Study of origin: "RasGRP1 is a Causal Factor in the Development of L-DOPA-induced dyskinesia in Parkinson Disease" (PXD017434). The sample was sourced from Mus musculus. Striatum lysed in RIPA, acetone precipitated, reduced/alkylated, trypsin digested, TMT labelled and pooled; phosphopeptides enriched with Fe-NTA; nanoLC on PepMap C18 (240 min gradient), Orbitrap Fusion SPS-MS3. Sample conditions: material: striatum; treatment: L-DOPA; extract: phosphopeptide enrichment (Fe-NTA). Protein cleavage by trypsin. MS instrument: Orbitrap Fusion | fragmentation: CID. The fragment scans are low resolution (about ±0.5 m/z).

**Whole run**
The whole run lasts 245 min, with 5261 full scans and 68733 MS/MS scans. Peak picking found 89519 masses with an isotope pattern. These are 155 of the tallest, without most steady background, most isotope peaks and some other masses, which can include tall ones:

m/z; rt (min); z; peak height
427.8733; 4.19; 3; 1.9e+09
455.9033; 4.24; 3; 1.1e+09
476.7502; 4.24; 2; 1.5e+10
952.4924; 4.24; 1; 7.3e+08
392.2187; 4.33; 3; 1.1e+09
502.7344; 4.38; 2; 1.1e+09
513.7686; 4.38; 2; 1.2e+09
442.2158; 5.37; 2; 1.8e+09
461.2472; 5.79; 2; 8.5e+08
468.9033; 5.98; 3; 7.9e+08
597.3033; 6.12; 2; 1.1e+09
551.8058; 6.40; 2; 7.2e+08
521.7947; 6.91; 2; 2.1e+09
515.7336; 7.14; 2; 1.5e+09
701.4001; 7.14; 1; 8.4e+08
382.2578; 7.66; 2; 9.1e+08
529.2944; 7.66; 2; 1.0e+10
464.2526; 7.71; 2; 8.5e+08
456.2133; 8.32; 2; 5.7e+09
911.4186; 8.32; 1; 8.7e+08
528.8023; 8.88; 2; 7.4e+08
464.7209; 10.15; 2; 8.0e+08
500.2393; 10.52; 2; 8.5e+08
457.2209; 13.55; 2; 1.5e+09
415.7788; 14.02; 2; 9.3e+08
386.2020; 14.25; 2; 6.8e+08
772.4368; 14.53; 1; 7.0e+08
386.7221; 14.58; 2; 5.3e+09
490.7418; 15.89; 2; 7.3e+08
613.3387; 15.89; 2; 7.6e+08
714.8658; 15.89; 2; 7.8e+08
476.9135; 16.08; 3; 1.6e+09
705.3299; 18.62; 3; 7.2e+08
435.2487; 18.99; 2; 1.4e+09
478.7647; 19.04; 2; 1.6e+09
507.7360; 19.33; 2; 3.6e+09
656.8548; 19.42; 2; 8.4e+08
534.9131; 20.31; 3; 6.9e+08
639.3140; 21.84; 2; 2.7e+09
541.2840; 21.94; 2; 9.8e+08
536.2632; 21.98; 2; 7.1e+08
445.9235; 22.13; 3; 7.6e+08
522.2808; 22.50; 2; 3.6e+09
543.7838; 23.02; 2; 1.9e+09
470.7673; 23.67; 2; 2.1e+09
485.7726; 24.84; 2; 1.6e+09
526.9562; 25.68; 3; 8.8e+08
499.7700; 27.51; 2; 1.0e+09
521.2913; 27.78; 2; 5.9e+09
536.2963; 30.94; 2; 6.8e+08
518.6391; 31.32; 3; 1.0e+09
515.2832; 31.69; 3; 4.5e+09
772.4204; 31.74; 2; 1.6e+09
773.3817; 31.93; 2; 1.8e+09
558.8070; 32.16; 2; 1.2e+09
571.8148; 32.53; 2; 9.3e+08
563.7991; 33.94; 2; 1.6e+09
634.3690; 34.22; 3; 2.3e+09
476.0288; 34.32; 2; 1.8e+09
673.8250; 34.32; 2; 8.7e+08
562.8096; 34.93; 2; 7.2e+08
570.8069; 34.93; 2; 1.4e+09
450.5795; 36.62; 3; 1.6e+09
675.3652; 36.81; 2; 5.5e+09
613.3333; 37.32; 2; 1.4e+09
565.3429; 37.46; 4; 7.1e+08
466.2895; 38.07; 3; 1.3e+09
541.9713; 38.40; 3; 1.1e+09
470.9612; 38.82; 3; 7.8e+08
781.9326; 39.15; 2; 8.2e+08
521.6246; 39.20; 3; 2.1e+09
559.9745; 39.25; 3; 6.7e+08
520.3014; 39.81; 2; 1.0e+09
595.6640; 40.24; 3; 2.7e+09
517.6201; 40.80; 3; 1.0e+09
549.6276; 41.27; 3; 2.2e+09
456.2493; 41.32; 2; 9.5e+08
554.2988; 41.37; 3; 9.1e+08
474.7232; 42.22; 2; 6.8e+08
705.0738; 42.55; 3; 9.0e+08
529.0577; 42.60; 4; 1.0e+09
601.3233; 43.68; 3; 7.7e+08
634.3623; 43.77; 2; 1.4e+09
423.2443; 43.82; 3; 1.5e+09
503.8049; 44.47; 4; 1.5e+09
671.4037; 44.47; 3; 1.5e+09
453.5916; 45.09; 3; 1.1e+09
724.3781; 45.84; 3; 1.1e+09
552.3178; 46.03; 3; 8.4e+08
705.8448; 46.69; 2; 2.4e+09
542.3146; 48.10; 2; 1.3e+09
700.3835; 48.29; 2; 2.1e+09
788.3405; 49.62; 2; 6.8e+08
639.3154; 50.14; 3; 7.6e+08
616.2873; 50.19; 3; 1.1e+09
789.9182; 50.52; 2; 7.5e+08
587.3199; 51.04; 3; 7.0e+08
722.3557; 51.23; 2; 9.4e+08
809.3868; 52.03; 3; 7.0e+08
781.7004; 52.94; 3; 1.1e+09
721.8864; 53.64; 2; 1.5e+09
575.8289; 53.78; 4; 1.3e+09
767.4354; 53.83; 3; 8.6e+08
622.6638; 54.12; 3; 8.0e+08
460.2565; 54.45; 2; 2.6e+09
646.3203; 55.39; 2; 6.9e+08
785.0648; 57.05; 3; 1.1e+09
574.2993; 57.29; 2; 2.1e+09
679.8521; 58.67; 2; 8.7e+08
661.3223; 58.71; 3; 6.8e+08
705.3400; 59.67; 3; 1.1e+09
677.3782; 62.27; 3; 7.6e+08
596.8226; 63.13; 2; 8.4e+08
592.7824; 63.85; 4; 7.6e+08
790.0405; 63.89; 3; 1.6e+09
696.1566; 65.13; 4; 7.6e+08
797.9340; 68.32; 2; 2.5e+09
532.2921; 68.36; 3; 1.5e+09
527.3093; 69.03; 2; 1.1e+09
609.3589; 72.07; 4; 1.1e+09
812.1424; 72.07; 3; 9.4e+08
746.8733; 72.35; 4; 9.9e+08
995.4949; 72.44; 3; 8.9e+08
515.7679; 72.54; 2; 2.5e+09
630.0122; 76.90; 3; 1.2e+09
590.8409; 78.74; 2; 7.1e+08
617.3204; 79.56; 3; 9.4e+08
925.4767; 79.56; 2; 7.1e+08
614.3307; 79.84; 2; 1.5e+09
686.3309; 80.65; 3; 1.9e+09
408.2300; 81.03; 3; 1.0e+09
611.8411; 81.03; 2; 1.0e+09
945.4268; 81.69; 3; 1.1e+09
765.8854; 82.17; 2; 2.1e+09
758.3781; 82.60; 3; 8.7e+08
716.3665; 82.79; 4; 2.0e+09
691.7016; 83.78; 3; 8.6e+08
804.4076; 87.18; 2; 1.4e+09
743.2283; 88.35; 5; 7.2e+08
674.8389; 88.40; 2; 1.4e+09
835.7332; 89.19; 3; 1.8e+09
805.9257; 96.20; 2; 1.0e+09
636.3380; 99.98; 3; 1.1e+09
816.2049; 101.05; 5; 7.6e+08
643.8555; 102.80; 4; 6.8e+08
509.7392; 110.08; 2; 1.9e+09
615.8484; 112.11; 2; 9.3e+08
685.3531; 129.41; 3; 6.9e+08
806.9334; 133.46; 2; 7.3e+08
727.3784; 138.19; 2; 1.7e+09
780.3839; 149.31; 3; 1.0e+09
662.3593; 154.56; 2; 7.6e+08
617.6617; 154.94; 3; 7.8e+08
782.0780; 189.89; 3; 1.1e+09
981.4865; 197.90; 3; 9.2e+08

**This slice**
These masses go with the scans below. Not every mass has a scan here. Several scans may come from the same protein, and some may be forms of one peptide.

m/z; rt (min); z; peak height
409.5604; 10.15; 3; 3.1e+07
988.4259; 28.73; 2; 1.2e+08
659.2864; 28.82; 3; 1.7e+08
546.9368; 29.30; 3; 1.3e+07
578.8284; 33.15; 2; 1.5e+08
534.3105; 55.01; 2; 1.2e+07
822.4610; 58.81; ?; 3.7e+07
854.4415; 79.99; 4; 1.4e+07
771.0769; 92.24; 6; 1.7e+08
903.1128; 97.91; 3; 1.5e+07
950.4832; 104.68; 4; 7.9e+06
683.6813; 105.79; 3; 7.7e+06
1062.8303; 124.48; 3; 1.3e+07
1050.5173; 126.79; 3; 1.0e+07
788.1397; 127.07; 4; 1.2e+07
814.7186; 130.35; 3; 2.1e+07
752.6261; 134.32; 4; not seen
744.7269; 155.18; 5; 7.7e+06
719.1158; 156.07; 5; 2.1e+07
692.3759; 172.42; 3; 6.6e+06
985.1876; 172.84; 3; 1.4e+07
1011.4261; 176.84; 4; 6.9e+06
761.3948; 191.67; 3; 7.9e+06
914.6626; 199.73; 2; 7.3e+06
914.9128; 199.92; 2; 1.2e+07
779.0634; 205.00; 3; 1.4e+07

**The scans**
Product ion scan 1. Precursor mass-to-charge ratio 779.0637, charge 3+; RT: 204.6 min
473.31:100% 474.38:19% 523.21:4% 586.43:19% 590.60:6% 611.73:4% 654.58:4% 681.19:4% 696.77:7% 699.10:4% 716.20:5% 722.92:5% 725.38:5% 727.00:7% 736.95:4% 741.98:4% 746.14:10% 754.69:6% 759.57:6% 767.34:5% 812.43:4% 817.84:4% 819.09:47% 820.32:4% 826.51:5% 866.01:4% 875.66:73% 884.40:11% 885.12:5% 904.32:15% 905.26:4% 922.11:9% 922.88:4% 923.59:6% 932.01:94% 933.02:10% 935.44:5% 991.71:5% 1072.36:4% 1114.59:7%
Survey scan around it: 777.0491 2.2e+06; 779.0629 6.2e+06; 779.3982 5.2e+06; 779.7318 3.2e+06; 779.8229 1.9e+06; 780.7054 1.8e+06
Interpretation: no peptide assigned

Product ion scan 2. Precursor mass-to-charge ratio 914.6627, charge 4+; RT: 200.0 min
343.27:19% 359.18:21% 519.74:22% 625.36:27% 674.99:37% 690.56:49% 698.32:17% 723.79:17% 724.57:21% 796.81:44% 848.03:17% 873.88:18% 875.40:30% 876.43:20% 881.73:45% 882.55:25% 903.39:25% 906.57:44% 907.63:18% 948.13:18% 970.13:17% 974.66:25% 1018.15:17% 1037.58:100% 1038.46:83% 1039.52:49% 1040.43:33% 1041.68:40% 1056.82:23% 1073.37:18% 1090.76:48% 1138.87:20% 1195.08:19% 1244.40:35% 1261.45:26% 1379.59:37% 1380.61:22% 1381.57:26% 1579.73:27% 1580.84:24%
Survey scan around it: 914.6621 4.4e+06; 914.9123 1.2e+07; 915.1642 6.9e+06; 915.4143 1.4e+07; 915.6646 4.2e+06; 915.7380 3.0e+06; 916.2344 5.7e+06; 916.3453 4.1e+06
Interpretation: [TMT6plex]-LYQSAGGMPGGMPGGFPGGGAPPSGGASSGPT[Phospho]IEEVD
Assignment confidence: 0.20
Not ruled out: [TMT6plex]-LYQSAGGMPGGMPGGFPGGGAPPSGGASS[Phospho]GPTIEEVD 0.20; [TMT6plex]-LYQSAGGMPGGMPGGFPGGGAPPSGGAS[Phospho]SGPTIEEVD 0.10; [TMT6plex]-LYQSAGGMPGGMPGGFPGGGAPPS[Phospho]GGASSGPTIEEVD 0.10; other 0.40
Source protein: Heat shock cognate 71 kDa protein (Hspa8, P63017), if the peptide is right
Fragment ions under the best match:
b1: 343.27
b12^2: 690.56
b7: 906.57
b7 isotope: 907.63
b8: 1037.58
b8 isotope: 1038.46
b12: 1379.59
b12 isotope: 1380.61
y16: 1579.73
y16 isotope: 1580.84

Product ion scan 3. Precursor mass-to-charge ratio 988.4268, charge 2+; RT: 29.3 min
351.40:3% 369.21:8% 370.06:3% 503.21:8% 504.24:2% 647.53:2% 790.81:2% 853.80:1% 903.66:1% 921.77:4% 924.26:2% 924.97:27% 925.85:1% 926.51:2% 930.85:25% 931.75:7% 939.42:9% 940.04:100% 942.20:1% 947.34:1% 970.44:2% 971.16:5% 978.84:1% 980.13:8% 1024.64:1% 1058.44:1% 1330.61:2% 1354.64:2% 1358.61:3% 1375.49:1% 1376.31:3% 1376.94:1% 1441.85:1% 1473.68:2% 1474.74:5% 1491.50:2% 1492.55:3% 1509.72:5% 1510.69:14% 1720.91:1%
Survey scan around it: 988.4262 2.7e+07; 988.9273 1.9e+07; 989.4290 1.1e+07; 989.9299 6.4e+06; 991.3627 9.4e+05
Interpretation: [TMT6plex]-ASDSGPSSSSSSSSS[Phospho]PPR
Assignment confidence: 0.50
Not ruled out: [TMT6plex]-ASDSGPSSSSSSSS[Phospho]SPPR 0.05; [TMT6plex]-ASDSGPSSSSSSS[Phospho]SSPPR 0.05; [TMT6plex]-ASDSGPSSSSSS[Phospho]SSSPPR 0.05; other 0.35
Source protein: Drebrin (Dbn1, Q9QXS6), if the peptide is right
Fragment ions under the best match:
y3: 369.21
b3: 503.21
b3 isotope: 504.24
parent-H3PO4^2: 939.42
y9: 971.16
y15-H3PO4: 1375.49
b15-H3PO4: 1509.72

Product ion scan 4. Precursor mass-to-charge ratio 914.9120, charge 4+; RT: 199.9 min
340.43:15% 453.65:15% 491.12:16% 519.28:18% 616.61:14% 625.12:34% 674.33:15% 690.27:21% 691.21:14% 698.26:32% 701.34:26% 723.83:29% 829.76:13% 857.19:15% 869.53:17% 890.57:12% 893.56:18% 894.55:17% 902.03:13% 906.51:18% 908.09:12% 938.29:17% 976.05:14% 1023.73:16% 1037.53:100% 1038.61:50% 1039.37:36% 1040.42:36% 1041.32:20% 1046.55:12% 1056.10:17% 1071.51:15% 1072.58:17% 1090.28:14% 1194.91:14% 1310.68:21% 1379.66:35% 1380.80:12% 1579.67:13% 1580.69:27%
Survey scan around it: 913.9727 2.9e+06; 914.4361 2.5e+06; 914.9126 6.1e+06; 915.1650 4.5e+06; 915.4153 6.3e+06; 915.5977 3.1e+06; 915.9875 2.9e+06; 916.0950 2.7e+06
Interpretation: [TMT6plex]-LYQSAGGMPGGMPGGFPGGGAPPSGGASS[Phospho]GPTIEEVD via the M+1 peak
Assignment confidence: 0.20
Not ruled out: [TMT6plex]-LYQSAGGMPGGMPGGFPGGGAPPSGGAS[Phospho]SGPTIEEVD via the M+1 peak 0.15; [TMT6plex]-LYQSAGGMPGGMPGGFPGGGAPPS[Phospho]GGASSGPTIEEVD via the M+1 peak 0.10; [TMT6plex]-LYQSAGGMPGGMPGGFPGGGAPPSGGASSGPT[Phospho]IEEVD via the M+1 peak 0.10; other 0.45
Source protein: Heat shock cognate 71 kDa protein (Hspa8, P63017), if the peptide is right
Fragment ions under the best match:
y4: 491.12
b8^2: 519.28
b11^2: 625.12
b16^2: 869.53
parent-H3PO4^4: 890.57
b7: 906.51
b8: 1037.53
b8 isotope: 1038.61
b12: 1379.66
b12 isotope: 1380.80
y16: 1579.67

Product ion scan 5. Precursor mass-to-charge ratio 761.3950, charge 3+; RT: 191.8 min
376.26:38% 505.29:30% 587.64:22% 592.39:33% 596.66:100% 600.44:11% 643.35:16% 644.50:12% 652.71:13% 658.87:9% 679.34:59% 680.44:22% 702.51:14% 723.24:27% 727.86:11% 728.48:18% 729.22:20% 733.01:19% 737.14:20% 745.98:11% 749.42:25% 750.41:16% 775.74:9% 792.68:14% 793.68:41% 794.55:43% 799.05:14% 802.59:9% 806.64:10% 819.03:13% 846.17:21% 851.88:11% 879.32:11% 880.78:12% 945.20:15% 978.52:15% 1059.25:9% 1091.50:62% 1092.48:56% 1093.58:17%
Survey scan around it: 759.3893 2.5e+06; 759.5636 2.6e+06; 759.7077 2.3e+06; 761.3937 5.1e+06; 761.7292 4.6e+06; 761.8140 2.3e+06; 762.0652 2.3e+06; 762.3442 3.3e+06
Interpretation: [TMT6plex]-LSS[Phospho]FSFLPQSSLSSEK[TMT6plex]
Assignment confidence: 0.40
Not ruled out: [TMT6plex]-LS[Phospho]SFSFLPQSSLSSEK[TMT6plex] 0.35; [TMT6plex]-LSSFS[Phospho]FLPQSSLSSEK[TMT6plex] 0.20
Source protein: 5-hydroxytryptamine receptor 2A (Htr2a, P35363)
Fragment ions under the best match:
y1: 376.26
y2: 505.29
y3: 592.39
y9^2: 596.66
b9^2: 658.87
y4: 679.34
y4 isotope: 680.44
b10^2: 702.51
b11^2: 745.98
b12-H2O^2: 793.68
b12^2: 802.59
b13^2: 846.17
b6: 978.52
b7: 1091.50

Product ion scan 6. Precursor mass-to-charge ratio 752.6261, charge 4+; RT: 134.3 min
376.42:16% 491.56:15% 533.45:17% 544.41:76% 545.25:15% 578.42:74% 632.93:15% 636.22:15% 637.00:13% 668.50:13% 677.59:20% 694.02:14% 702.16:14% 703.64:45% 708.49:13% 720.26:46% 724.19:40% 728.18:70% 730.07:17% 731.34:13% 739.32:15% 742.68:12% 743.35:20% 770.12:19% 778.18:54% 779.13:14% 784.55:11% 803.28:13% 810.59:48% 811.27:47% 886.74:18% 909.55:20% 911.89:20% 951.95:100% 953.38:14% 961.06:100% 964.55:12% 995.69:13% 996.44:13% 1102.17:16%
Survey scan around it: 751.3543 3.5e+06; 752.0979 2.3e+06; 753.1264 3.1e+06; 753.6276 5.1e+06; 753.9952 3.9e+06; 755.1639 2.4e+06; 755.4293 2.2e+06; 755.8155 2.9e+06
Interpretation: unassigned

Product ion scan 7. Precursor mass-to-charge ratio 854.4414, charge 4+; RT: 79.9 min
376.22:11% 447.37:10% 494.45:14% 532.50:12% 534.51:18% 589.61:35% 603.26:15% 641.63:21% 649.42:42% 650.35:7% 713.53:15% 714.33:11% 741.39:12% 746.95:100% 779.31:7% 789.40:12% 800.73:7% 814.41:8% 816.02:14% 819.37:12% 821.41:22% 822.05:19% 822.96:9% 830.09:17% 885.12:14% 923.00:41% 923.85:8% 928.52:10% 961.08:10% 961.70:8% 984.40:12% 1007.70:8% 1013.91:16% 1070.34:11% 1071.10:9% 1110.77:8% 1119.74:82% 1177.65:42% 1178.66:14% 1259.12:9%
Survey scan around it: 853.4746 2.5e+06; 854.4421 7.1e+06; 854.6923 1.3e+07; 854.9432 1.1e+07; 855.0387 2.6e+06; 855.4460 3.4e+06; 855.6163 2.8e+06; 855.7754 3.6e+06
Interpretation: [TMT6plex]-GK[TMT6plex]SS[Phospho]PK[TMT6plex]ENPDDSEVPSSSGIDSAK[TMT6plex]
Assignment confidence: 0.70
Not ruled out: [TMT6plex]-GK[TMT6plex]S[Phospho]SPK[TMT6plex]ENPDDSEVPSSSGIDSAK[TMT6plex] 0.25
Source protein: General transcription factor IIIC, polypeptide 3 (Gtf3c3, Q3TMP1)
Fragment ions under the best match:
y1: 376.22
y2: 447.37
y3: 534.51
y10^2: 589.61
y4: 649.42
y4 isotope: 650.35
b3-H2O: 713.53
y13^2 or b14^3: 746.95
b15^3: 779.31
b4-H3PO4: 800.73
y6: 819.37
parent-H3PO4^4: 830.09
b19^3: 885.12
b20^3: 923.00
b23^3: 1013.91
b13^2: 1070.34
b14-H2O^2: 1110.77
b14^2: 1119.74
y10: 1177.65
y10 isotope: 1178.66
y20^2: 1259.12

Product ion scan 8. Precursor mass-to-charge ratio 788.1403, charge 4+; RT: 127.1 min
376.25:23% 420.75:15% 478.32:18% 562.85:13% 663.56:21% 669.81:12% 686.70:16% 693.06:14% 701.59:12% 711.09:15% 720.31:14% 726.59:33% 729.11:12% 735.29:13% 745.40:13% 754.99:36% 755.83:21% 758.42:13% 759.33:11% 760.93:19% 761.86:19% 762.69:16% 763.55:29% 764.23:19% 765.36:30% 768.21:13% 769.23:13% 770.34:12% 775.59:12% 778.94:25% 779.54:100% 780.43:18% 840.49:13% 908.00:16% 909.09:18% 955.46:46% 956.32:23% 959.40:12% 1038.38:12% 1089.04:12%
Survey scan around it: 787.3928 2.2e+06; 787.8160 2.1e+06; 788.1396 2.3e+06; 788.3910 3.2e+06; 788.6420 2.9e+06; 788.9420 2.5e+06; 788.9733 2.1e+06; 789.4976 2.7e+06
Interpretation: [TMT6plex]-MAPTPIPTRSPSDSSTAST[Phospho]PIAEQIER
Assignment confidence: 0.15
Not ruled out: [TMT6plex]-MAPTPIPTRS[Phospho]PSDSSTASTPIAEQIER 0.15; [TMT6plex]-MAPTPIPTRSPSDSSTAS[Phospho]TPIAEQIER 0.05; [TMT6plex]-MAPTPIPTRSPSDS[Phospho]STASTPIAEQIER 0.05; other 0.60
Source protein: Drebrin (Dbn1, Q9QXS6), if the peptide is right
Fragment ions under the best match:
y8^2: 478.32
y13-H3PO4^2: 693.06
y6: 745.40
b6: 840.49
y8: 955.46
y8 isotope: 956.32
b19-H2O^2: 1089.04

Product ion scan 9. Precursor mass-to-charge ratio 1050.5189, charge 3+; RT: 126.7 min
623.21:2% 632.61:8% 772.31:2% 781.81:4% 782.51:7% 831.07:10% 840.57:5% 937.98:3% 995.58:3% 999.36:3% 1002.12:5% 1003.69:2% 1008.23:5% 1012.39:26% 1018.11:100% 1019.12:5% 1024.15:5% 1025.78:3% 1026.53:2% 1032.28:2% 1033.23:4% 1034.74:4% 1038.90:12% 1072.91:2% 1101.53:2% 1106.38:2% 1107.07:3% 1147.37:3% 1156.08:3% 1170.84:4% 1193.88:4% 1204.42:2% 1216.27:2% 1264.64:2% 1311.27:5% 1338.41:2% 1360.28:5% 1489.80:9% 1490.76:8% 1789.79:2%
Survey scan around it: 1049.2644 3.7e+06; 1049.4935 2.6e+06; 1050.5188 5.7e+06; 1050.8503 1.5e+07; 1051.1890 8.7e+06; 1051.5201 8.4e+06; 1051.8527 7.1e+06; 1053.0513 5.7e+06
Interpretation: [TMT6plex]-MAPTPIPTRS[Phospho]PSDSSTASTPIAEQIER
Assignment confidence: 0.70
Not ruled out: [TMT6plex]-MAPTPIPTRSPS[Phospho]DSSTASTPIAEQIER 0.10; [TMT6plex]-MAPTPIPT[Phospho]RSPSDSSTASTPIAEQIER 0.10
Source protein: Drebrin (Dbn1, Q9QXS6)
Fragment ions under the best match:
b10-H3PO4^2: 632.61
b13^2: 831.07
parent-H3PO4^3: 1018.11
b8 or b18-H2O^2: 1038.90
y14: 1489.80
y14 isotope: 1490.76

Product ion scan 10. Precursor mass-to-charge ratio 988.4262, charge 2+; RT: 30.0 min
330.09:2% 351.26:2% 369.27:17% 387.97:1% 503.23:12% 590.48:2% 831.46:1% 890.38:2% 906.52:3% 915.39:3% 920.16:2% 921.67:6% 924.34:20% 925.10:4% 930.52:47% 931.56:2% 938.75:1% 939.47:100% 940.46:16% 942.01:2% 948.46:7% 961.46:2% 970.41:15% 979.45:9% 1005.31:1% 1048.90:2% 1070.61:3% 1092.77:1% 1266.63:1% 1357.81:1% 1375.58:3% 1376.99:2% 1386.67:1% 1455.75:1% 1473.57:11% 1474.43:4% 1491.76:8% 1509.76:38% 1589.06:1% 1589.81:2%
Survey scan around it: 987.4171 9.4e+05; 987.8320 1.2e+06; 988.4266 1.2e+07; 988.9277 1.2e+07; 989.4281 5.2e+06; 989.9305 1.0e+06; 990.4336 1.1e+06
Interpretation: [TMT6plex]-ASDSGPSSSSSSSSS[Phospho]PPR
Assignment confidence: 0.75
Not ruled out: [TMT6plex]-ASDSGPSSSSSSS[Phospho]SSPPR 0.05; [TMT6plex]-ASDSGPSSSSSSSS[Phospho]SPPR 0.05; other 0.15
Source protein: Drebrin (Dbn1, Q9QXS6)
Fragment ions under the best match:
y3: 369.27
b3: 503.23
b7: 831.46
parent-H3PO4^2: 939.47
parent-H2O^2: 979.45
b12: 1266.63
y15-H3PO4: 1375.58
y15: 1473.57
y15 isotope: 1474.43
b15-H3PO4: 1509.76

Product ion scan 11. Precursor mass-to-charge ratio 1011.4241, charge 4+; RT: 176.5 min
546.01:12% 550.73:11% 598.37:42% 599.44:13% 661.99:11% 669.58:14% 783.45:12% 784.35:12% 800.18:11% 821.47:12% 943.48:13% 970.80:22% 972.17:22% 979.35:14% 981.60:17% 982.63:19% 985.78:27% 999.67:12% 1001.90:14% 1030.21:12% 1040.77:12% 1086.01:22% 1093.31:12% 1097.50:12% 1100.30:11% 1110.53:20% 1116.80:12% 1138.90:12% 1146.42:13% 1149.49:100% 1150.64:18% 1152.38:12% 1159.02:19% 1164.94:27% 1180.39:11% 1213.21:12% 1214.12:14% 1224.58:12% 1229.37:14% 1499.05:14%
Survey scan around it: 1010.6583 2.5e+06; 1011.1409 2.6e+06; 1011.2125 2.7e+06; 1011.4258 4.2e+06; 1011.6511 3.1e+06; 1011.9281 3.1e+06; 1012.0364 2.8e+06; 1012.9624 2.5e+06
Interpretation: none found

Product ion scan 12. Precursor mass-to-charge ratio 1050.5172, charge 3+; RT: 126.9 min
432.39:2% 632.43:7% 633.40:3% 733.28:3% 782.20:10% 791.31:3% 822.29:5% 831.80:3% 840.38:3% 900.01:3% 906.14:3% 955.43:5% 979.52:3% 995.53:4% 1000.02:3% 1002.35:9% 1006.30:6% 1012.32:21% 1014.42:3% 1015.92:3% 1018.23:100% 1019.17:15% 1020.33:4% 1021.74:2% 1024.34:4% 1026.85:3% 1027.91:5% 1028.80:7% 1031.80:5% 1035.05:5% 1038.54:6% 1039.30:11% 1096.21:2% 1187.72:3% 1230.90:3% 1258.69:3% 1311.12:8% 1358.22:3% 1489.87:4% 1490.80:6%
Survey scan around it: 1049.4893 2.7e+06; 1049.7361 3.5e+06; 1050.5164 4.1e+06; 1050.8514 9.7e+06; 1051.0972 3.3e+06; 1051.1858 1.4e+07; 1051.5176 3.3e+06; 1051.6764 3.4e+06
Interpretation: [TMT6plex]-MAPTPIPTRS[Phospho]PSDSSTASTPIAEQIER
Assignment confidence: 0.55
Not ruled out: [TMT6plex]-MAPTPIPTRSPSDSSTAST[Phospho]PIAEQIER 0.10; [TMT6plex]-MAPT[Phospho]PIPTRSPSDSSTASTPIAEQIER 0.10; [TMT6plex]-MAPTPIPT[Phospho]RSPSDSSTASTPIAEQIER 0.05; other 0.20
Source protein: Drebrin (Dbn1, Q9QXS6), if the peptide is right
Fragment ions under the best match:
b2: 432.39
b10-H3PO4^2: 632.43
b13-H3PO4^2: 782.20
y8: 955.43
parent-H3PO4^3: 1018.23
y9-NH3 or b18-NH3^2: 1039.30
y24^2: 1311.12
b24-H2O^2: 1358.22
y14: 1489.87

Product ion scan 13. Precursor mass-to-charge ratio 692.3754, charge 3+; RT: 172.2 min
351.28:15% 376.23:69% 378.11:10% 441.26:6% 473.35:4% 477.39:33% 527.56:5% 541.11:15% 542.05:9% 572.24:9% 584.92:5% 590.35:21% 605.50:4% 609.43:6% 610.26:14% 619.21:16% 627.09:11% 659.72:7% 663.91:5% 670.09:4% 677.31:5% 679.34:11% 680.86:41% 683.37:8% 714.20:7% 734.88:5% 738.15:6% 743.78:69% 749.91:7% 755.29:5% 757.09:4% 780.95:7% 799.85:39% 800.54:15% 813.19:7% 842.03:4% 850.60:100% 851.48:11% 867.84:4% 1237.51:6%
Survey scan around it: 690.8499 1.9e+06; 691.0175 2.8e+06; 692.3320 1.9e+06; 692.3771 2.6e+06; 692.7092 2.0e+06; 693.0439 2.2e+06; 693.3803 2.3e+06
Interpretation: [TMT6plex]-SFYPEEVSSMVLTK[TMT6plex]
Assignment confidence: 0.90
Source protein: Heat shock cognate 71 kDa protein (Hspa8, P63017)
Fragment ions:
y1: 376.23
y2: 477.39
b7^2: 541.11
y3-H2O: 572.24
b8^2: 584.92
y3: 590.35
b3-H2O: 609.43
b3-NH3: 610.26
b9-H2O^2: 619.21
b3: 627.09
b11^2: 743.78
b12^2: 799.85
b13^2: 850.60
b9-H2O: 1237.51

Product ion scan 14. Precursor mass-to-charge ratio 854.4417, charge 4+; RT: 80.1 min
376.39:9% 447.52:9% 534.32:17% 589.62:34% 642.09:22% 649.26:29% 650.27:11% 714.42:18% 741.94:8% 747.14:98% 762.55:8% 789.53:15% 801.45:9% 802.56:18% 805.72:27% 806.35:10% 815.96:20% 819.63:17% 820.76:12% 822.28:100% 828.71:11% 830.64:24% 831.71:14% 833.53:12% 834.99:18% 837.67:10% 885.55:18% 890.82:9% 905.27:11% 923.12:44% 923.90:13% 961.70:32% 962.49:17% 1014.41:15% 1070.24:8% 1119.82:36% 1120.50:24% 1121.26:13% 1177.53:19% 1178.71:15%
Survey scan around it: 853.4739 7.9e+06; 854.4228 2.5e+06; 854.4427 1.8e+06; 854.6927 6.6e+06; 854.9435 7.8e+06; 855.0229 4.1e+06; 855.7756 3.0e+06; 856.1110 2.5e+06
Interpretation: [TMT6plex]-GK[TMT6plex]SS[Phospho]PK[TMT6plex]ENPDDSEVPSSSGIDSAK[TMT6plex]
Assignment confidence: 0.60
Not ruled out: [TMT6plex]-GK[TMT6plex]SSPK[TMT6plex]ENPDDS[Phospho]EVPSSSGIDSAK[TMT6plex] 0.15; [TMT6plex]-GK[TMT6plex]S[Phospho]SPK[TMT6plex]ENPDDSEVPSSSGIDSAK[TMT6plex] 0.15
Source protein: General transcription factor IIIC, polypeptide 3 (Gtf3c3, Q3TMP1)
Fragment ions under the best match:
y1: 376.39
y3: 534.32
y10^2: 589.62
y4: 649.26
y4 isotope: 650.27
y13^2: 747.14
y5: 762.55
y6: 819.63
b20^3: 923.12
b13^2: 1070.24
b14^2: 1119.82
y10: 1177.53
y10 isotope: 1178.71

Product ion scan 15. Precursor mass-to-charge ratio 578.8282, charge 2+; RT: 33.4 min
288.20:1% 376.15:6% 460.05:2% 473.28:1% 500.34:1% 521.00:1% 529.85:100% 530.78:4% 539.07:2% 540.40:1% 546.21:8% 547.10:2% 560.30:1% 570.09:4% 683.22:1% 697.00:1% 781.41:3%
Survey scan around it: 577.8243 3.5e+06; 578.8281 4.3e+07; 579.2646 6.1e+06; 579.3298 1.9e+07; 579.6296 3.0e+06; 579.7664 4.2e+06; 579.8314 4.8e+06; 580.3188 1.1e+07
Interpretation: [TMT6plex]-RSHSRER
Assignment confidence: 0.40
Not ruled out: other 0.60
Source protein: Serine and arginine-rich splicing factor 11 (Srsf11, E9Q6E5), if the peptide is right
Fragment ions:
y3: 460.05

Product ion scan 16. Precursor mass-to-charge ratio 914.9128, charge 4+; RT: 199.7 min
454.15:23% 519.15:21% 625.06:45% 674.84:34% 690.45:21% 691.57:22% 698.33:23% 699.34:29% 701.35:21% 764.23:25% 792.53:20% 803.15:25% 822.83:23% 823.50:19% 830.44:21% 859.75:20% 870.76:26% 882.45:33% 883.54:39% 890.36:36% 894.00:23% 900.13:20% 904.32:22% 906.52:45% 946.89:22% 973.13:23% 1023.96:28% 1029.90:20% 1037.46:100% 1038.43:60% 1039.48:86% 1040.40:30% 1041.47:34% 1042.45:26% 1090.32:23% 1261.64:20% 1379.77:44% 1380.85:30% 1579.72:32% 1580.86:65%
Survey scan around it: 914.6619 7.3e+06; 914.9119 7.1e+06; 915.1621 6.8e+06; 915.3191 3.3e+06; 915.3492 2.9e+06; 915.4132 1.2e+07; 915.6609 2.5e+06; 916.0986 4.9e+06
Interpretation: [TMT6plex]-LYQSAGGMPGGMPGGFPGGGAPPSGGASSGPT[Phospho]IEEVD via the M+1 peak
Assignment confidence: 0.20
Not ruled out: [TMT6plex]-LYQSAGGMPGGMPGGFPGGGAPPSGGASS[Phospho]GPTIEEVD via the M+1 peak 0.15; [TMT6plex]-LYQSAGGMPGGMPGGFPGGGAPPS[Phospho]GGASSGPTIEEVD via the M+1 peak 0.15; [TMT6plex]-LYQSAGGMPGGMPGGFPGGGAPPSGGAS[Phospho]SGPTIEEVD via the M+1 peak 0.10; other 0.40
Source protein: Heat shock cognate 71 kDa protein (Hspa8, P63017), if the peptide is right
Fragment ions under the best match:
b11^2: 625.06
b12^2: 690.45
b5: 792.53
y7: 882.45
parent-H3PO4^4: 890.36
b7: 906.52
b18^2: 946.89
b8: 1037.46
b8 isotope: 1038.43
b21^2: 1039.48
b12: 1379.77
b12 isotope: 1380.85
y16: 1579.72

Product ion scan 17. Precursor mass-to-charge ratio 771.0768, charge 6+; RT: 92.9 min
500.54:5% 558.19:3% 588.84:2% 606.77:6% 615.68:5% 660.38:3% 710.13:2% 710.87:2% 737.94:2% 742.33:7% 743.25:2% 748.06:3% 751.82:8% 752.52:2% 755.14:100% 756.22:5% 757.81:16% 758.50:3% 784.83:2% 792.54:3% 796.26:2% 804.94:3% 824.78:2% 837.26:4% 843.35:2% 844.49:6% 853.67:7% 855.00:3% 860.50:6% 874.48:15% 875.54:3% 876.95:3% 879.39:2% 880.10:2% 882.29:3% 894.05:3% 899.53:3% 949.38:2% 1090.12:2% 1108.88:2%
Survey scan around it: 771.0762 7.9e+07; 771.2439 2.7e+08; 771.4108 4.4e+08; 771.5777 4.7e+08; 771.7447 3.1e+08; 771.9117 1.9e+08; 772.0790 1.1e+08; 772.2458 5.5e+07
Interpretation: unknown

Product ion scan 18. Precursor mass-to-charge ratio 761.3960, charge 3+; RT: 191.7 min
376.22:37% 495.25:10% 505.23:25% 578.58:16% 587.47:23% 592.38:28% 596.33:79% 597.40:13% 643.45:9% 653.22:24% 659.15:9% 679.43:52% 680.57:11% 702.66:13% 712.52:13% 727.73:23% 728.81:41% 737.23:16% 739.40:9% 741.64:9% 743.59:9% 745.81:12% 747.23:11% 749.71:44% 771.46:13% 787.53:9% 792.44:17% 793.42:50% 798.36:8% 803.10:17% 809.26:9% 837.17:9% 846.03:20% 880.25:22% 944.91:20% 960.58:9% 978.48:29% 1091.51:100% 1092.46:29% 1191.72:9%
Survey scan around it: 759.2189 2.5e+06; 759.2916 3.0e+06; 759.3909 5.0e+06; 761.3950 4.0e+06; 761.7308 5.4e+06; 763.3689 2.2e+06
Interpretation: [TMT6plex]-LS[Phospho]SFSFLPQSSLSSEK[TMT6plex]
Assignment confidence: 0.45
Not ruled out: [TMT6plex]-LSS[Phospho]FSFLPQSSLSSEK[TMT6plex] 0.40; [TMT6plex]-LSSFS[Phospho]FLPQSSLSSEK[TMT6plex] 0.10
Source protein: 5-hydroxytryptamine receptor 2A (Htr2a, P35363)
Fragment ions under the best match:
y1: 376.22
y2: 505.23
y9-H2O^2: 587.47
y3: 592.38
y9^2: 596.33
y10^2 or b10-H3PO4^2: 653.22
b9^2: 659.15
y4: 679.43
y4 isotope: 680.57
b10^2: 702.66
parent-H3PO4^3: 728.81
b11^2: 745.81
y5: 792.44
b12-H2O^2: 793.42
b13^2: 846.03
b15-H2O^2: 944.91
b6: 978.48
b7: 1091.51
b7 isotope: 1092.46
y9: 1191.72

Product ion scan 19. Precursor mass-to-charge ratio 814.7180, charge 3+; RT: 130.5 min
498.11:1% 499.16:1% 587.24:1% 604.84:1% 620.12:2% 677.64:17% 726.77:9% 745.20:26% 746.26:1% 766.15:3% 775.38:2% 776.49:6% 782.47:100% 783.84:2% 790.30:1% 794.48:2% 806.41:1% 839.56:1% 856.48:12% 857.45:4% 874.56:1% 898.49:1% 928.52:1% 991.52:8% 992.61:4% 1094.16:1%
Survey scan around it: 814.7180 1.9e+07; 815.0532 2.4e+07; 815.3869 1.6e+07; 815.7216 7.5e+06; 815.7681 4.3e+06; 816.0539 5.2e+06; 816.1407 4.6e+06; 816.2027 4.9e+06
Interpretation: [TMT6plex]-DLESLS[Phospho]PREDPEMSTALSR
Assignment confidence: 0.75
Not ruled out: [TMT6plex]-DLES[Phospho]LSPREDPEMSTALSR 0.10
Source protein: Protein FAM131B (Fam131b, Q3TY60)
Fragment ions under the best match:
b10-H3PO4^2: 677.64
b10^2: 726.77
y13^2: 745.20
parent-H3PO4^3: 782.47
b6-H3PO4: 856.48
b6-H3PO4 isotope: 857.45
y9: 991.52
y9 isotope: 992.61

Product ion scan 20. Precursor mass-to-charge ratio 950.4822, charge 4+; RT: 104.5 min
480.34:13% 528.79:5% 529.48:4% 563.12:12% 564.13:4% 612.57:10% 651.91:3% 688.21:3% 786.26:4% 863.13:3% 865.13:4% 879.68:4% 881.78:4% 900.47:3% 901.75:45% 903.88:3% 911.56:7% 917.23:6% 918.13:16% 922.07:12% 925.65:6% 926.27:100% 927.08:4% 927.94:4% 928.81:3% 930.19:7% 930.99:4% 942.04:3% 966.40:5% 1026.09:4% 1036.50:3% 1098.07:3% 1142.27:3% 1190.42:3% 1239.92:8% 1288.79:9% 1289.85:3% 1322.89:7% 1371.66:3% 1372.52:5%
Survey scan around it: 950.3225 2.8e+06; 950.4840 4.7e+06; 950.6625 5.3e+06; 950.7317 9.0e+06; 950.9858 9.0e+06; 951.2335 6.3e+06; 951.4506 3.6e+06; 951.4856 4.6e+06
Interpretation: [TMT6plex]-HIK[TMT6plex]EEPLS[Phospho]EEEPC[Carbamidomethyl]TSTAVPS[Phospho]PEK[TMT6plex]K[TMT6plex]
Assignment confidence: 0.45
Not ruled out: [TMT6plex]-HIK[TMT6plex]EEPLSEEEPC[Carbamidomethyl]TS[Phospho]TAVPS[Phospho]PEK[TMT6plex]K[TMT6plex] 0.20; [TMT6plex]-HIK[TMT6plex]EEPLSEEEPC[Carbamidomethyl]T[Phospho]STAVPS[Phospho]PEK[TMT6plex]K[TMT6plex] 0.10; [TMT6plex]-HIK[TMT6plex]EEPLSEEEPC[Carbamidomethyl]TST[Phospho]AVPS[Phospho]PEK[TMT6plex]K[TMT6plex] 0.10
Source protein: Nucleolar protein 58 (Nop58, Q6DFW4)
Fragment ions under the best match:
b2: 480.34
y6^2: 612.57
b8-H3PO4^2: 688.21
b11-H3PO4^2: 881.78
y12^2: 922.07
parent-H3PO4^4: 926.27
b12-H3PO4^2: 930.19
b17-H3PO4^2: 1190.42
b18-H3PO4^2: 1239.92
b18^2 or b7-NH3: 1288.79
y7: 1322.89
b20-H3PO4^2: 1371.66

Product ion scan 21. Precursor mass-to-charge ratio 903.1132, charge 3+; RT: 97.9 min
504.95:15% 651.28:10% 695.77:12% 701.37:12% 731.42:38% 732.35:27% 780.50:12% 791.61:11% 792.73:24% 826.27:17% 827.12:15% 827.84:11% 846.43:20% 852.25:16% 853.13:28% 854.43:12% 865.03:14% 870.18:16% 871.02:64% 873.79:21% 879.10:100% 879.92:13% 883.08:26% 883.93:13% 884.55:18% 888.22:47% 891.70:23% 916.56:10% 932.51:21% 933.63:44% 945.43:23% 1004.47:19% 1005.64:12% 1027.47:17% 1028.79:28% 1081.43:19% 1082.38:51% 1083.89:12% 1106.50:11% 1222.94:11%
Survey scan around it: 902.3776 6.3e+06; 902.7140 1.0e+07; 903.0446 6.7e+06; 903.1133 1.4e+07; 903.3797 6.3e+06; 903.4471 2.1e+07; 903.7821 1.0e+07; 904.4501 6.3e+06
Interpretation: [Acetyl]-SELNTK[TMT6plex]T[Phospho]PPAANQASDPEEK[TMT6plex]
Assignment confidence: 0.45
Not ruled out: [Acetyl]-S[Phospho]ELNTK[TMT6plex]TPPAANQASDPEEK[TMT6plex] 0.30; [Acetyl]-SELNT[Phospho]K[TMT6plex]TPPAANQASDPEEK[TMT6plex] 0.15
Source protein: Purkinje cell protein 4-like protein 1 (Pcp4l1, Q6W8Q3)
Fragment ions under the best match:
b10^2: 695.77
y4: 731.42
y5: 846.43
b14-H2O^2: 879.10
b14^2: 888.22
y6: 933.63
y7: 1004.47
y7 isotope: 1005.64
b7-H3PO4: 1027.47

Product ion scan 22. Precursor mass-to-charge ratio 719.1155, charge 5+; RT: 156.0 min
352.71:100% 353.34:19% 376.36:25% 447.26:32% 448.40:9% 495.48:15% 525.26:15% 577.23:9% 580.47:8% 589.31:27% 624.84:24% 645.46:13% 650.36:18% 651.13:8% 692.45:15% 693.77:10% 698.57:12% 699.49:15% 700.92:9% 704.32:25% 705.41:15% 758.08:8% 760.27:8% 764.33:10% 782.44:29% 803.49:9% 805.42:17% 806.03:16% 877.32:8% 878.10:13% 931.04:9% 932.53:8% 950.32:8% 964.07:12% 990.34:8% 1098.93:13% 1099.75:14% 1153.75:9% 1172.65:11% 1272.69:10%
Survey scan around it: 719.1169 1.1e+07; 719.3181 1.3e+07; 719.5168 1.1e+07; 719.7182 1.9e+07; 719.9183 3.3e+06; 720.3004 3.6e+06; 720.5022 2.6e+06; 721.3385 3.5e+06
Interpretation: [TMT6plex]-EGTQASEGYFSQS[Phospho]QEEEFAQSEEPC[Carbamidomethyl]AK[TMT6plex]
Assignment confidence: 0.75
Not ruled out: [TMT6plex]-EGTQASEGYFS[Phospho]QSQEEEFAQSEEPC[Carbamidomethyl]AK[TMT6plex] 0.05; [TMT6plex]-EGTQASEGYFSQSQEEEFAQS[Phospho]EEPC[Carbamidomethyl]AK[TMT6plex] 0.05
Source protein: Drebrin (Dbn1, Q9QXS6)
Fragment ions under the best match:
y4^2: 352.71
y1: 376.36
y2: 447.26
y2 isotope: 448.40
y7^2: 525.26
y3-H2O or y8^2: 589.31
y9^2: 624.84
b4: 645.46
y10^2 or b5-H2O: 698.57
y4: 704.32
b6: 803.49
b7: 932.53
b17^2: 1098.93
b18^2: 1172.65

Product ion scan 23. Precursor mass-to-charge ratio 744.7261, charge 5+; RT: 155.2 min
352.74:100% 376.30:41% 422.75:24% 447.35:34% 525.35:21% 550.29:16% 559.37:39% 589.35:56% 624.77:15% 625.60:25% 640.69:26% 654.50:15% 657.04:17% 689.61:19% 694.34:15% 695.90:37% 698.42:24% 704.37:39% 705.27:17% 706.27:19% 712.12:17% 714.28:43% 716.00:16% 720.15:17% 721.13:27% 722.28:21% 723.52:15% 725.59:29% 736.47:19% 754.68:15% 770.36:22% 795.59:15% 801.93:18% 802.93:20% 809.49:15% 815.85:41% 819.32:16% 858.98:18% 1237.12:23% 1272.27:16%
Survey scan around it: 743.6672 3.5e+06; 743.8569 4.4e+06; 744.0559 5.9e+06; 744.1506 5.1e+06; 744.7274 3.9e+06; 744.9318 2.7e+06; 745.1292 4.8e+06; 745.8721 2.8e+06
Interpretation: [TMT6plex]-EGTQQASEGYFSQS[Phospho]QEEEFAQSEEPC[Carbamidomethyl]AK[TMT6plex]
Assignment confidence: 0.35
Not ruled out: [TMT6plex]-EGTQQASEGYFS[Phospho]QSQEEEFAQSEEPC[Carbamidomethyl]AK[TMT6plex] 0.25; [TMT6plex]-EGTQQAS[Phospho]EGYFSQSQEEEFAQSEEPC[Carbamidomethyl]AK[TMT6plex] 0.15; [TMT6plex]-EGT[Phospho]QQASEGYFSQSQEEEFAQSEEPC[Carbamidomethyl]AK[TMT6plex] 0.05; other 0.20
Source protein: a variant or close relative of Drebrin (Dbn1, Q9QXS6), if the peptide is right
Fragment ions under the best match:
y4^2: 352.74
y1: 376.30
y2: 447.35
y7^2: 525.35
b9^2: 559.37
y3-H2O or y8^2: 589.35
y9^2: 624.77
y10^2: 698.42
y4: 704.37
y4 isotope: 705.27
parent-H3PO4^5: 725.59
b20^2: 1272.27

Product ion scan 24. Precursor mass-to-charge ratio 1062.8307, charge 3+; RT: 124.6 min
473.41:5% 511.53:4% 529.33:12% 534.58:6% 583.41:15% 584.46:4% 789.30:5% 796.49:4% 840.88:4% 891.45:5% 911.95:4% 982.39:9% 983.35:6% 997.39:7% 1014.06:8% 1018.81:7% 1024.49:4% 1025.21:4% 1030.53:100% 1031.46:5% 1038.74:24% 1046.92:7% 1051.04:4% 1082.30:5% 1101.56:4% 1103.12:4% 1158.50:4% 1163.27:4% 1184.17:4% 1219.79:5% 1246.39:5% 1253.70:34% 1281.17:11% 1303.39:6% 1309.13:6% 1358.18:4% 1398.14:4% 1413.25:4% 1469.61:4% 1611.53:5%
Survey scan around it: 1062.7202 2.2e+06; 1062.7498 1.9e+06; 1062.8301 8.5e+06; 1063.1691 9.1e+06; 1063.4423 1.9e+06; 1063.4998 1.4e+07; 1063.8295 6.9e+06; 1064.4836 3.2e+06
Interpretation: [TMT6plex]-DQPPEADGQELPLEASDPESRS[Phospho]PLSGR
Assignment confidence: 0.70
Not ruled out: [TMT6plex]-DQPPEADGQELPLEASDPES[Phospho]RSPLSGR 0.15; [TMT6plex]-DQPPEADGQELPLEASDPESRSPLS[Phospho]GR 0.05
Source protein: Calcium/calmodulin-dependent protein kinase kinase 2 (Camkk2, Q8C078)
Fragment ions under the best match:
b2: 473.41
y5: 529.33
y10^2: 583.41
b5: 796.49
b7: 982.39
b7 isotope: 983.35
parent-H3PO4^3: 1030.53
b18-H2O^2: 1051.04
y20^2: 1103.12
b21^2: 1246.39

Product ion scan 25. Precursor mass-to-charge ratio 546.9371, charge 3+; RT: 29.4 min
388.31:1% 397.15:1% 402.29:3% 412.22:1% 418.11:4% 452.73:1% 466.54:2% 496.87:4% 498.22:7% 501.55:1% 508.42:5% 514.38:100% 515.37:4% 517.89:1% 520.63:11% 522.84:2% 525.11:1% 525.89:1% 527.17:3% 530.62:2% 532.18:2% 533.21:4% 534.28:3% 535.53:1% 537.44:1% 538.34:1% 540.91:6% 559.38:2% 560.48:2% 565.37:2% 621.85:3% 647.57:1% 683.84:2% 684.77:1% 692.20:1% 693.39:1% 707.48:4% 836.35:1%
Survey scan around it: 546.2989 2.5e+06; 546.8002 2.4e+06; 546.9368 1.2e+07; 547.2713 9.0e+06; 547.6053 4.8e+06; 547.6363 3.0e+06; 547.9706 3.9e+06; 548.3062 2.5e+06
Interpretation: [TMT6plex]-S[Phospho]IHREPGSYAGR
Assignment confidence: 0.99
Source protein: 5-hydroxytryptamine receptor 2A (Htr2a, P35363)
Fragment ions:
b4^2: 402.29
b5-H3PO4^2: 418.11
y9^2: 496.87
parent-H3PO4^3: 514.38
y10^2: 565.37
y11^2: 621.85
y7: 707.48

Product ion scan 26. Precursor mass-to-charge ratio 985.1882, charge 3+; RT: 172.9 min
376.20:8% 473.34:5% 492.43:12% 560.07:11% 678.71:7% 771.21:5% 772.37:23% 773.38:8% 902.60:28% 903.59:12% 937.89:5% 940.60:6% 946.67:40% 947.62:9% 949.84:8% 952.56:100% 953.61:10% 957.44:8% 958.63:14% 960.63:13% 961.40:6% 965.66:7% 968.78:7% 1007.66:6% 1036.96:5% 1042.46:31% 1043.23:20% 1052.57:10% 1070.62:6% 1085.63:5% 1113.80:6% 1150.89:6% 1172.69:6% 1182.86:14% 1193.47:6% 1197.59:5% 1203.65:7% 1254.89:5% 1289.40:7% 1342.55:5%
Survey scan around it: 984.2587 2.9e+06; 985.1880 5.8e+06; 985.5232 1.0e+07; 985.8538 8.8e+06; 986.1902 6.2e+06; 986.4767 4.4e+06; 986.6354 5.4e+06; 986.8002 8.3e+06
Interpretation: [TMT6plex]-FDWGPAPPTTFK[TMT6plex]PNS[Phospho]PDLAK[TMT6plex]
Assignment confidence: 0.90
Source protein: Protocadherin 9 (Pcdh9, F8VPK8)
Fragment ions:
y1: 376.20
b2: 492.43
y5: 772.37
y5 isotope: 773.38
b12^2: 902.60
parent-H3PO4^3: 952.56
y13-H2O^2: 968.78
b15-H3PO4^2: 1042.46
y8-H3PO4 or y15-H2O^2: 1052.57
y8: 1150.89
y18-H3PO4^2: 1182.86
b17^2: 1197.59
y19^2: 1289.40

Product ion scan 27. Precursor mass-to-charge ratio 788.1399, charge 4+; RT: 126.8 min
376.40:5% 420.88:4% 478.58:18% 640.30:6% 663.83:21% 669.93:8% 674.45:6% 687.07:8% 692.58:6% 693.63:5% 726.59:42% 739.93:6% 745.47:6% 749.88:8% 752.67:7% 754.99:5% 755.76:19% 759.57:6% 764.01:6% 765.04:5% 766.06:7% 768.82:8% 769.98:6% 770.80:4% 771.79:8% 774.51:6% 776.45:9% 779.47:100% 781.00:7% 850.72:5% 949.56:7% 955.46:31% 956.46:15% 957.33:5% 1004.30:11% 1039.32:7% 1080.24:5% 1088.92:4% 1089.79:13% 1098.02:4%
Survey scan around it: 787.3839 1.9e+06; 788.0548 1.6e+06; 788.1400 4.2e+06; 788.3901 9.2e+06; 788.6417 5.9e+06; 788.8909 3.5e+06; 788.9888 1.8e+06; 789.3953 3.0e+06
Interpretation: [TMT6plex]-MAPTPIPTRS[Phospho]PSDSSTASTPIAEQIER
Assignment confidence: 0.10
Not ruled out: [TMT6plex]-MAPTPIPTRSPSDSSTAST[Phospho]PIAEQIER 0.10; [TMT6plex]-MAPT[Phospho]PIPTRSPSDSSTASTPIAEQIER 0.10; [TMT6plex]-MAPTPIPTRSPSDSS[Phospho]TASTPIAEQIER 0.05; other 0.65
Source protein: Drebrin (Dbn1, Q9QXS6), if the peptide is right
Fragment ions under the best match:
y8^2: 478.58
y5: 674.45
y8: 955.46
y8 isotope: 956.46
b17^2: 1004.30

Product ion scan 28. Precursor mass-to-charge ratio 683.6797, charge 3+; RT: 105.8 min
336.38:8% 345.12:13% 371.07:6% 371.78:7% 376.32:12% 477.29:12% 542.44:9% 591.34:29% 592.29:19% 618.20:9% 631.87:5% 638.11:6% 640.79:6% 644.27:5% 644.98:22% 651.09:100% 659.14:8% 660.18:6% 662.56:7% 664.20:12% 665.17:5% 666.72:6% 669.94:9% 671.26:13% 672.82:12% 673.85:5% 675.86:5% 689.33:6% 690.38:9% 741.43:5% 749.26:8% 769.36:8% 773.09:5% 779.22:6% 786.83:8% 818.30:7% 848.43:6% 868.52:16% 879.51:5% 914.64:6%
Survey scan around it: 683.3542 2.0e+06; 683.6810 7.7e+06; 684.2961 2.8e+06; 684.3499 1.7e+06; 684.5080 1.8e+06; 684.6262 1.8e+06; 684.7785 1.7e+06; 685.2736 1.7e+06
Interpretation: [TMT6plex]-RSSEPS[Phospho]IDYLDTK[TMT6plex]
Assignment confidence: 0.45
Not ruled out: [TMT6plex]-RS[Phospho]SEPSIDYLDTK[TMT6plex] 0.15; [TMT6plex]-RSS[Phospho]EPSIDYLDTK[TMT6plex] 0.10; other 0.30
Source protein: Rho GTPase-activating protein 20 (Arhgap20, Q6IFT4), if the peptide is right
Fragment ions under the best match:
b4^2: 345.12
y1: 376.32
y2: 477.29
b8-H3PO4^2: 542.44
b8^2: 591.34
y9-H3PO4^2: 631.87
parent-H3PO4^3: 651.09
b9^2: 672.82
b4: 689.33
b5-NH3: 769.36
b11^2: 786.83
y5: 868.52

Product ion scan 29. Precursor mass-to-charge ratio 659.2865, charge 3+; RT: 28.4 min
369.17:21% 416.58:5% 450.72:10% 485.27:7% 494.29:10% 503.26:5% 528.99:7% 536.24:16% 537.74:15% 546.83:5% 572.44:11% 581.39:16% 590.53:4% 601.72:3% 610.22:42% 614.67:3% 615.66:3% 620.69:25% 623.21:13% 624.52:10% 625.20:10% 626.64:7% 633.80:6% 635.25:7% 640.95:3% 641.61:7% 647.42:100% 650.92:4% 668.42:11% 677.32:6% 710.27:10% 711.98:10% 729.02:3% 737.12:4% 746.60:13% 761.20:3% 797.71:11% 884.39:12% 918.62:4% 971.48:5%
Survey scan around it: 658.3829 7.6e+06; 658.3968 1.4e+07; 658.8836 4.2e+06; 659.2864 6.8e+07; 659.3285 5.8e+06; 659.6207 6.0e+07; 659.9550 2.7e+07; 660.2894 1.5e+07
Interpretation: [TMT6plex]-ASDSGPSSSSSSSSS[Phospho]PPR
Assignment confidence: 0.85
Not ruled out: [TMT6plex]-ASDSGPSSSSSSSS[Phospho]SPPR 0.10
Source protein: Drebrin (Dbn1, Q9QXS6)
Fragment ions under the best match:
y3: 369.17
b3-H2O: 485.27
b9-H2O^2: 494.29
y4: 536.24
b10-H2O^2: 537.74
b10^2: 546.83
b11-H2O^2: 581.39
y5: 623.21
b12^2: 633.80
b5: 647.42
b13-H2O^2: 668.42
b13^2: 677.32
y6: 710.27
b14-H2O^2: 711.98
y8: 884.39
b8: 918.62
y9: 971.48

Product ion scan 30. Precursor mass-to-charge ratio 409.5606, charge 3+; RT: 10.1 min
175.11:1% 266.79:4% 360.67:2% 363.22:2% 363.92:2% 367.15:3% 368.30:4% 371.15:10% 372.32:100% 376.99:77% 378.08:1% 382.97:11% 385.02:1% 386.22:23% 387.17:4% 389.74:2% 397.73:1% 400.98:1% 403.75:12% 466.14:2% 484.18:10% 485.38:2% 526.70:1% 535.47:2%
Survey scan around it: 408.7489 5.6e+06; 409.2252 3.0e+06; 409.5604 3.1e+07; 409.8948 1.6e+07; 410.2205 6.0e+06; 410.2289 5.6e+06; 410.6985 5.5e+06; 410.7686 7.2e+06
Interpretation: none found

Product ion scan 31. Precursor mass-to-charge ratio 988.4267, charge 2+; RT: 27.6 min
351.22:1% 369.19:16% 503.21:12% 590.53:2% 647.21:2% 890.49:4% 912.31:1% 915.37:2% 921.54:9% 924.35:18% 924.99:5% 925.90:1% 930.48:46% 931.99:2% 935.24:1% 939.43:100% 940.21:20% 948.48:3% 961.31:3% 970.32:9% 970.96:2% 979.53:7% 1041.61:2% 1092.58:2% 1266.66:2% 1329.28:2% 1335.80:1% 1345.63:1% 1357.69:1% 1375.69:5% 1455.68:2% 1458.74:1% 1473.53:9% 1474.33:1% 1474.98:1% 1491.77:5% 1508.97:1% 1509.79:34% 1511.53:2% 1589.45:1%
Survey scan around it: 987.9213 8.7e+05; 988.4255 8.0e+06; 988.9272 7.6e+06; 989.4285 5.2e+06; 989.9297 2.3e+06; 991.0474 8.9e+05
Interpretation: [TMT6plex]-ASDSGPSSSSSSSSS[Phospho]PPR
Assignment confidence: 0.65
Not ruled out: [TMT6plex]-ASDSGPSSSSSSS[Phospho]SSPPR 0.10; [TMT6plex]-ASDSGPSSSSSSSS[Phospho]SPPR 0.05; other 0.20
Source protein: Drebrin (Dbn1, Q9QXS6)
Fragment ions under the best match:
y3: 369.19
b3: 503.21
a8: 890.49
parent-H3PO4^2: 939.43
parent-H2O^2: 979.53
y15-H3PO4: 1375.69
y15-H2O: 1455.68
y15: 1473.53
y15 isotope: 1474.33
b15-H3PO4: 1509.79

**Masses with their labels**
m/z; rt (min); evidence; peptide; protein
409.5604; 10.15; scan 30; no label; -
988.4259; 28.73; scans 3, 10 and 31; [TMT6plex]-ASDSGPSSSSSSSSS[Phospho]PPR (site uncertain); Dbn1
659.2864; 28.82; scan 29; [TMT6plex]-ASDSGPSSSSSSSSS[Phospho]PPR (site uncertain); Dbn1
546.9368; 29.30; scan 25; [TMT6plex]-S[Phospho]IHREPGSYAGR; Htr2a
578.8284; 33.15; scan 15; [TMT6plex]-RSHSRER (only a guess); Srsf11, if the peptide is right
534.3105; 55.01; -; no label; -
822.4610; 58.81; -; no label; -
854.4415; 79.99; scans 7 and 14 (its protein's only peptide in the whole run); [TMT6plex]-GK[TMT6plex]SS[Phospho]PK[TMT6plex]ENPDDSEVPSSSGIDSAK[TMT6plex] (site uncertain); Gtf3c3 (rests on one peptide)
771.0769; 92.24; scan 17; no label; -
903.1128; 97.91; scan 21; [Acetyl]-SELNTK[TMT6plex]T[Phospho]PPAANQASDPEEK[TMT6plex] (site uncertain); Pcp4l1
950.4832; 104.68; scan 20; [TMT6plex]-HIK[TMT6plex]EEPLS[Phospho]EEEPC[Carbamidomethyl]TSTAVPS[Phospho]PEK[TMT6plex]K[TMT6plex] (site uncertain); Nop58
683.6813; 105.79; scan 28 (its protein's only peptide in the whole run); [TMT6plex]-RSSEPS[Phospho]IDYLDTK[TMT6plex] (only a guess); Arhgap20, if the peptide is right (rests on one peptide)
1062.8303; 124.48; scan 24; [TMT6plex]-DQPPEADGQELPLEASDPESRS[Phospho]PLSGR (site uncertain); Camkk2
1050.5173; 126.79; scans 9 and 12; [TMT6plex]-MAPTPIPTRS[Phospho]PSDSSTASTPIAEQIER (site uncertain); Dbn1
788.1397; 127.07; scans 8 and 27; [TMT6plex]-MAPTPIPTRSPSDSSTAST[Phospho]PIAEQIER (only a guess); Dbn1, if the peptide is right
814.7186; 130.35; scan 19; [TMT6plex]-DLESLS[Phospho]PREDPEMSTALSR (site uncertain); Fam131b
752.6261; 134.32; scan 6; no label; -
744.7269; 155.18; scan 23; [TMT6plex]-EGTQQASEGYFSQS[Phospho]QEEEFAQSEEPC[Carbamidomethyl]AK[TMT6plex] (only a guess); a variant or close relative of Dbn1, if the peptide is right
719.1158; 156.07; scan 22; [TMT6plex]-EGTQASEGYFSQS[Phospho]QEEEFAQSEEPC[Carbamidomethyl]AK[TMT6plex] (site uncertain); Dbn1
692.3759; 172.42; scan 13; [TMT6plex]-SFYPEEVSSMVLTK[TMT6plex]; Hspa8
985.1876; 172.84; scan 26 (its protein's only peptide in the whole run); [TMT6plex]-FDWGPAPPTTFK[TMT6plex]PNS[Phospho]PDLAK[TMT6plex]; Pcdh9 (rests on one peptide)
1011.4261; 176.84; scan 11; no label; -
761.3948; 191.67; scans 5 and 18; [TMT6plex]-LS[Phospho]SFSFLPQSSLSSEK[TMT6plex] (site uncertain); Htr2a
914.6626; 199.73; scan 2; [TMT6plex]-LYQSAGGMPGGMPGGFPGGGAPPSGGASSGPT[Phospho]IEEVD (only a guess); Hspa8, if the peptide is right
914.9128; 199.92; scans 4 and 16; [TMT6plex]-LYQSAGGMPGGMPGGFPGGGAPPSGGASS[Phospho]GPTIEEVD via the M+1 peak (only a guess); Hspa8, if the peptide is right
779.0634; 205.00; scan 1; no label; -

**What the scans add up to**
- Scans 5, 18 and 25: 2 peptides of 5-hydroxytryptamine receptor 2A (Htr2a, P35363). These scans cover residues 278-293 and 298-309 of its 471 residues.
- Scans 9, 10, 22, 29 and 31: 3 peptides of Drebrin (Dbn1, Q9QXS6). These scans cover residues 330-347, 376-402 and 646-672 of its 706 residues. Scans 3, 8, 12, 23 and 27 may belong here too.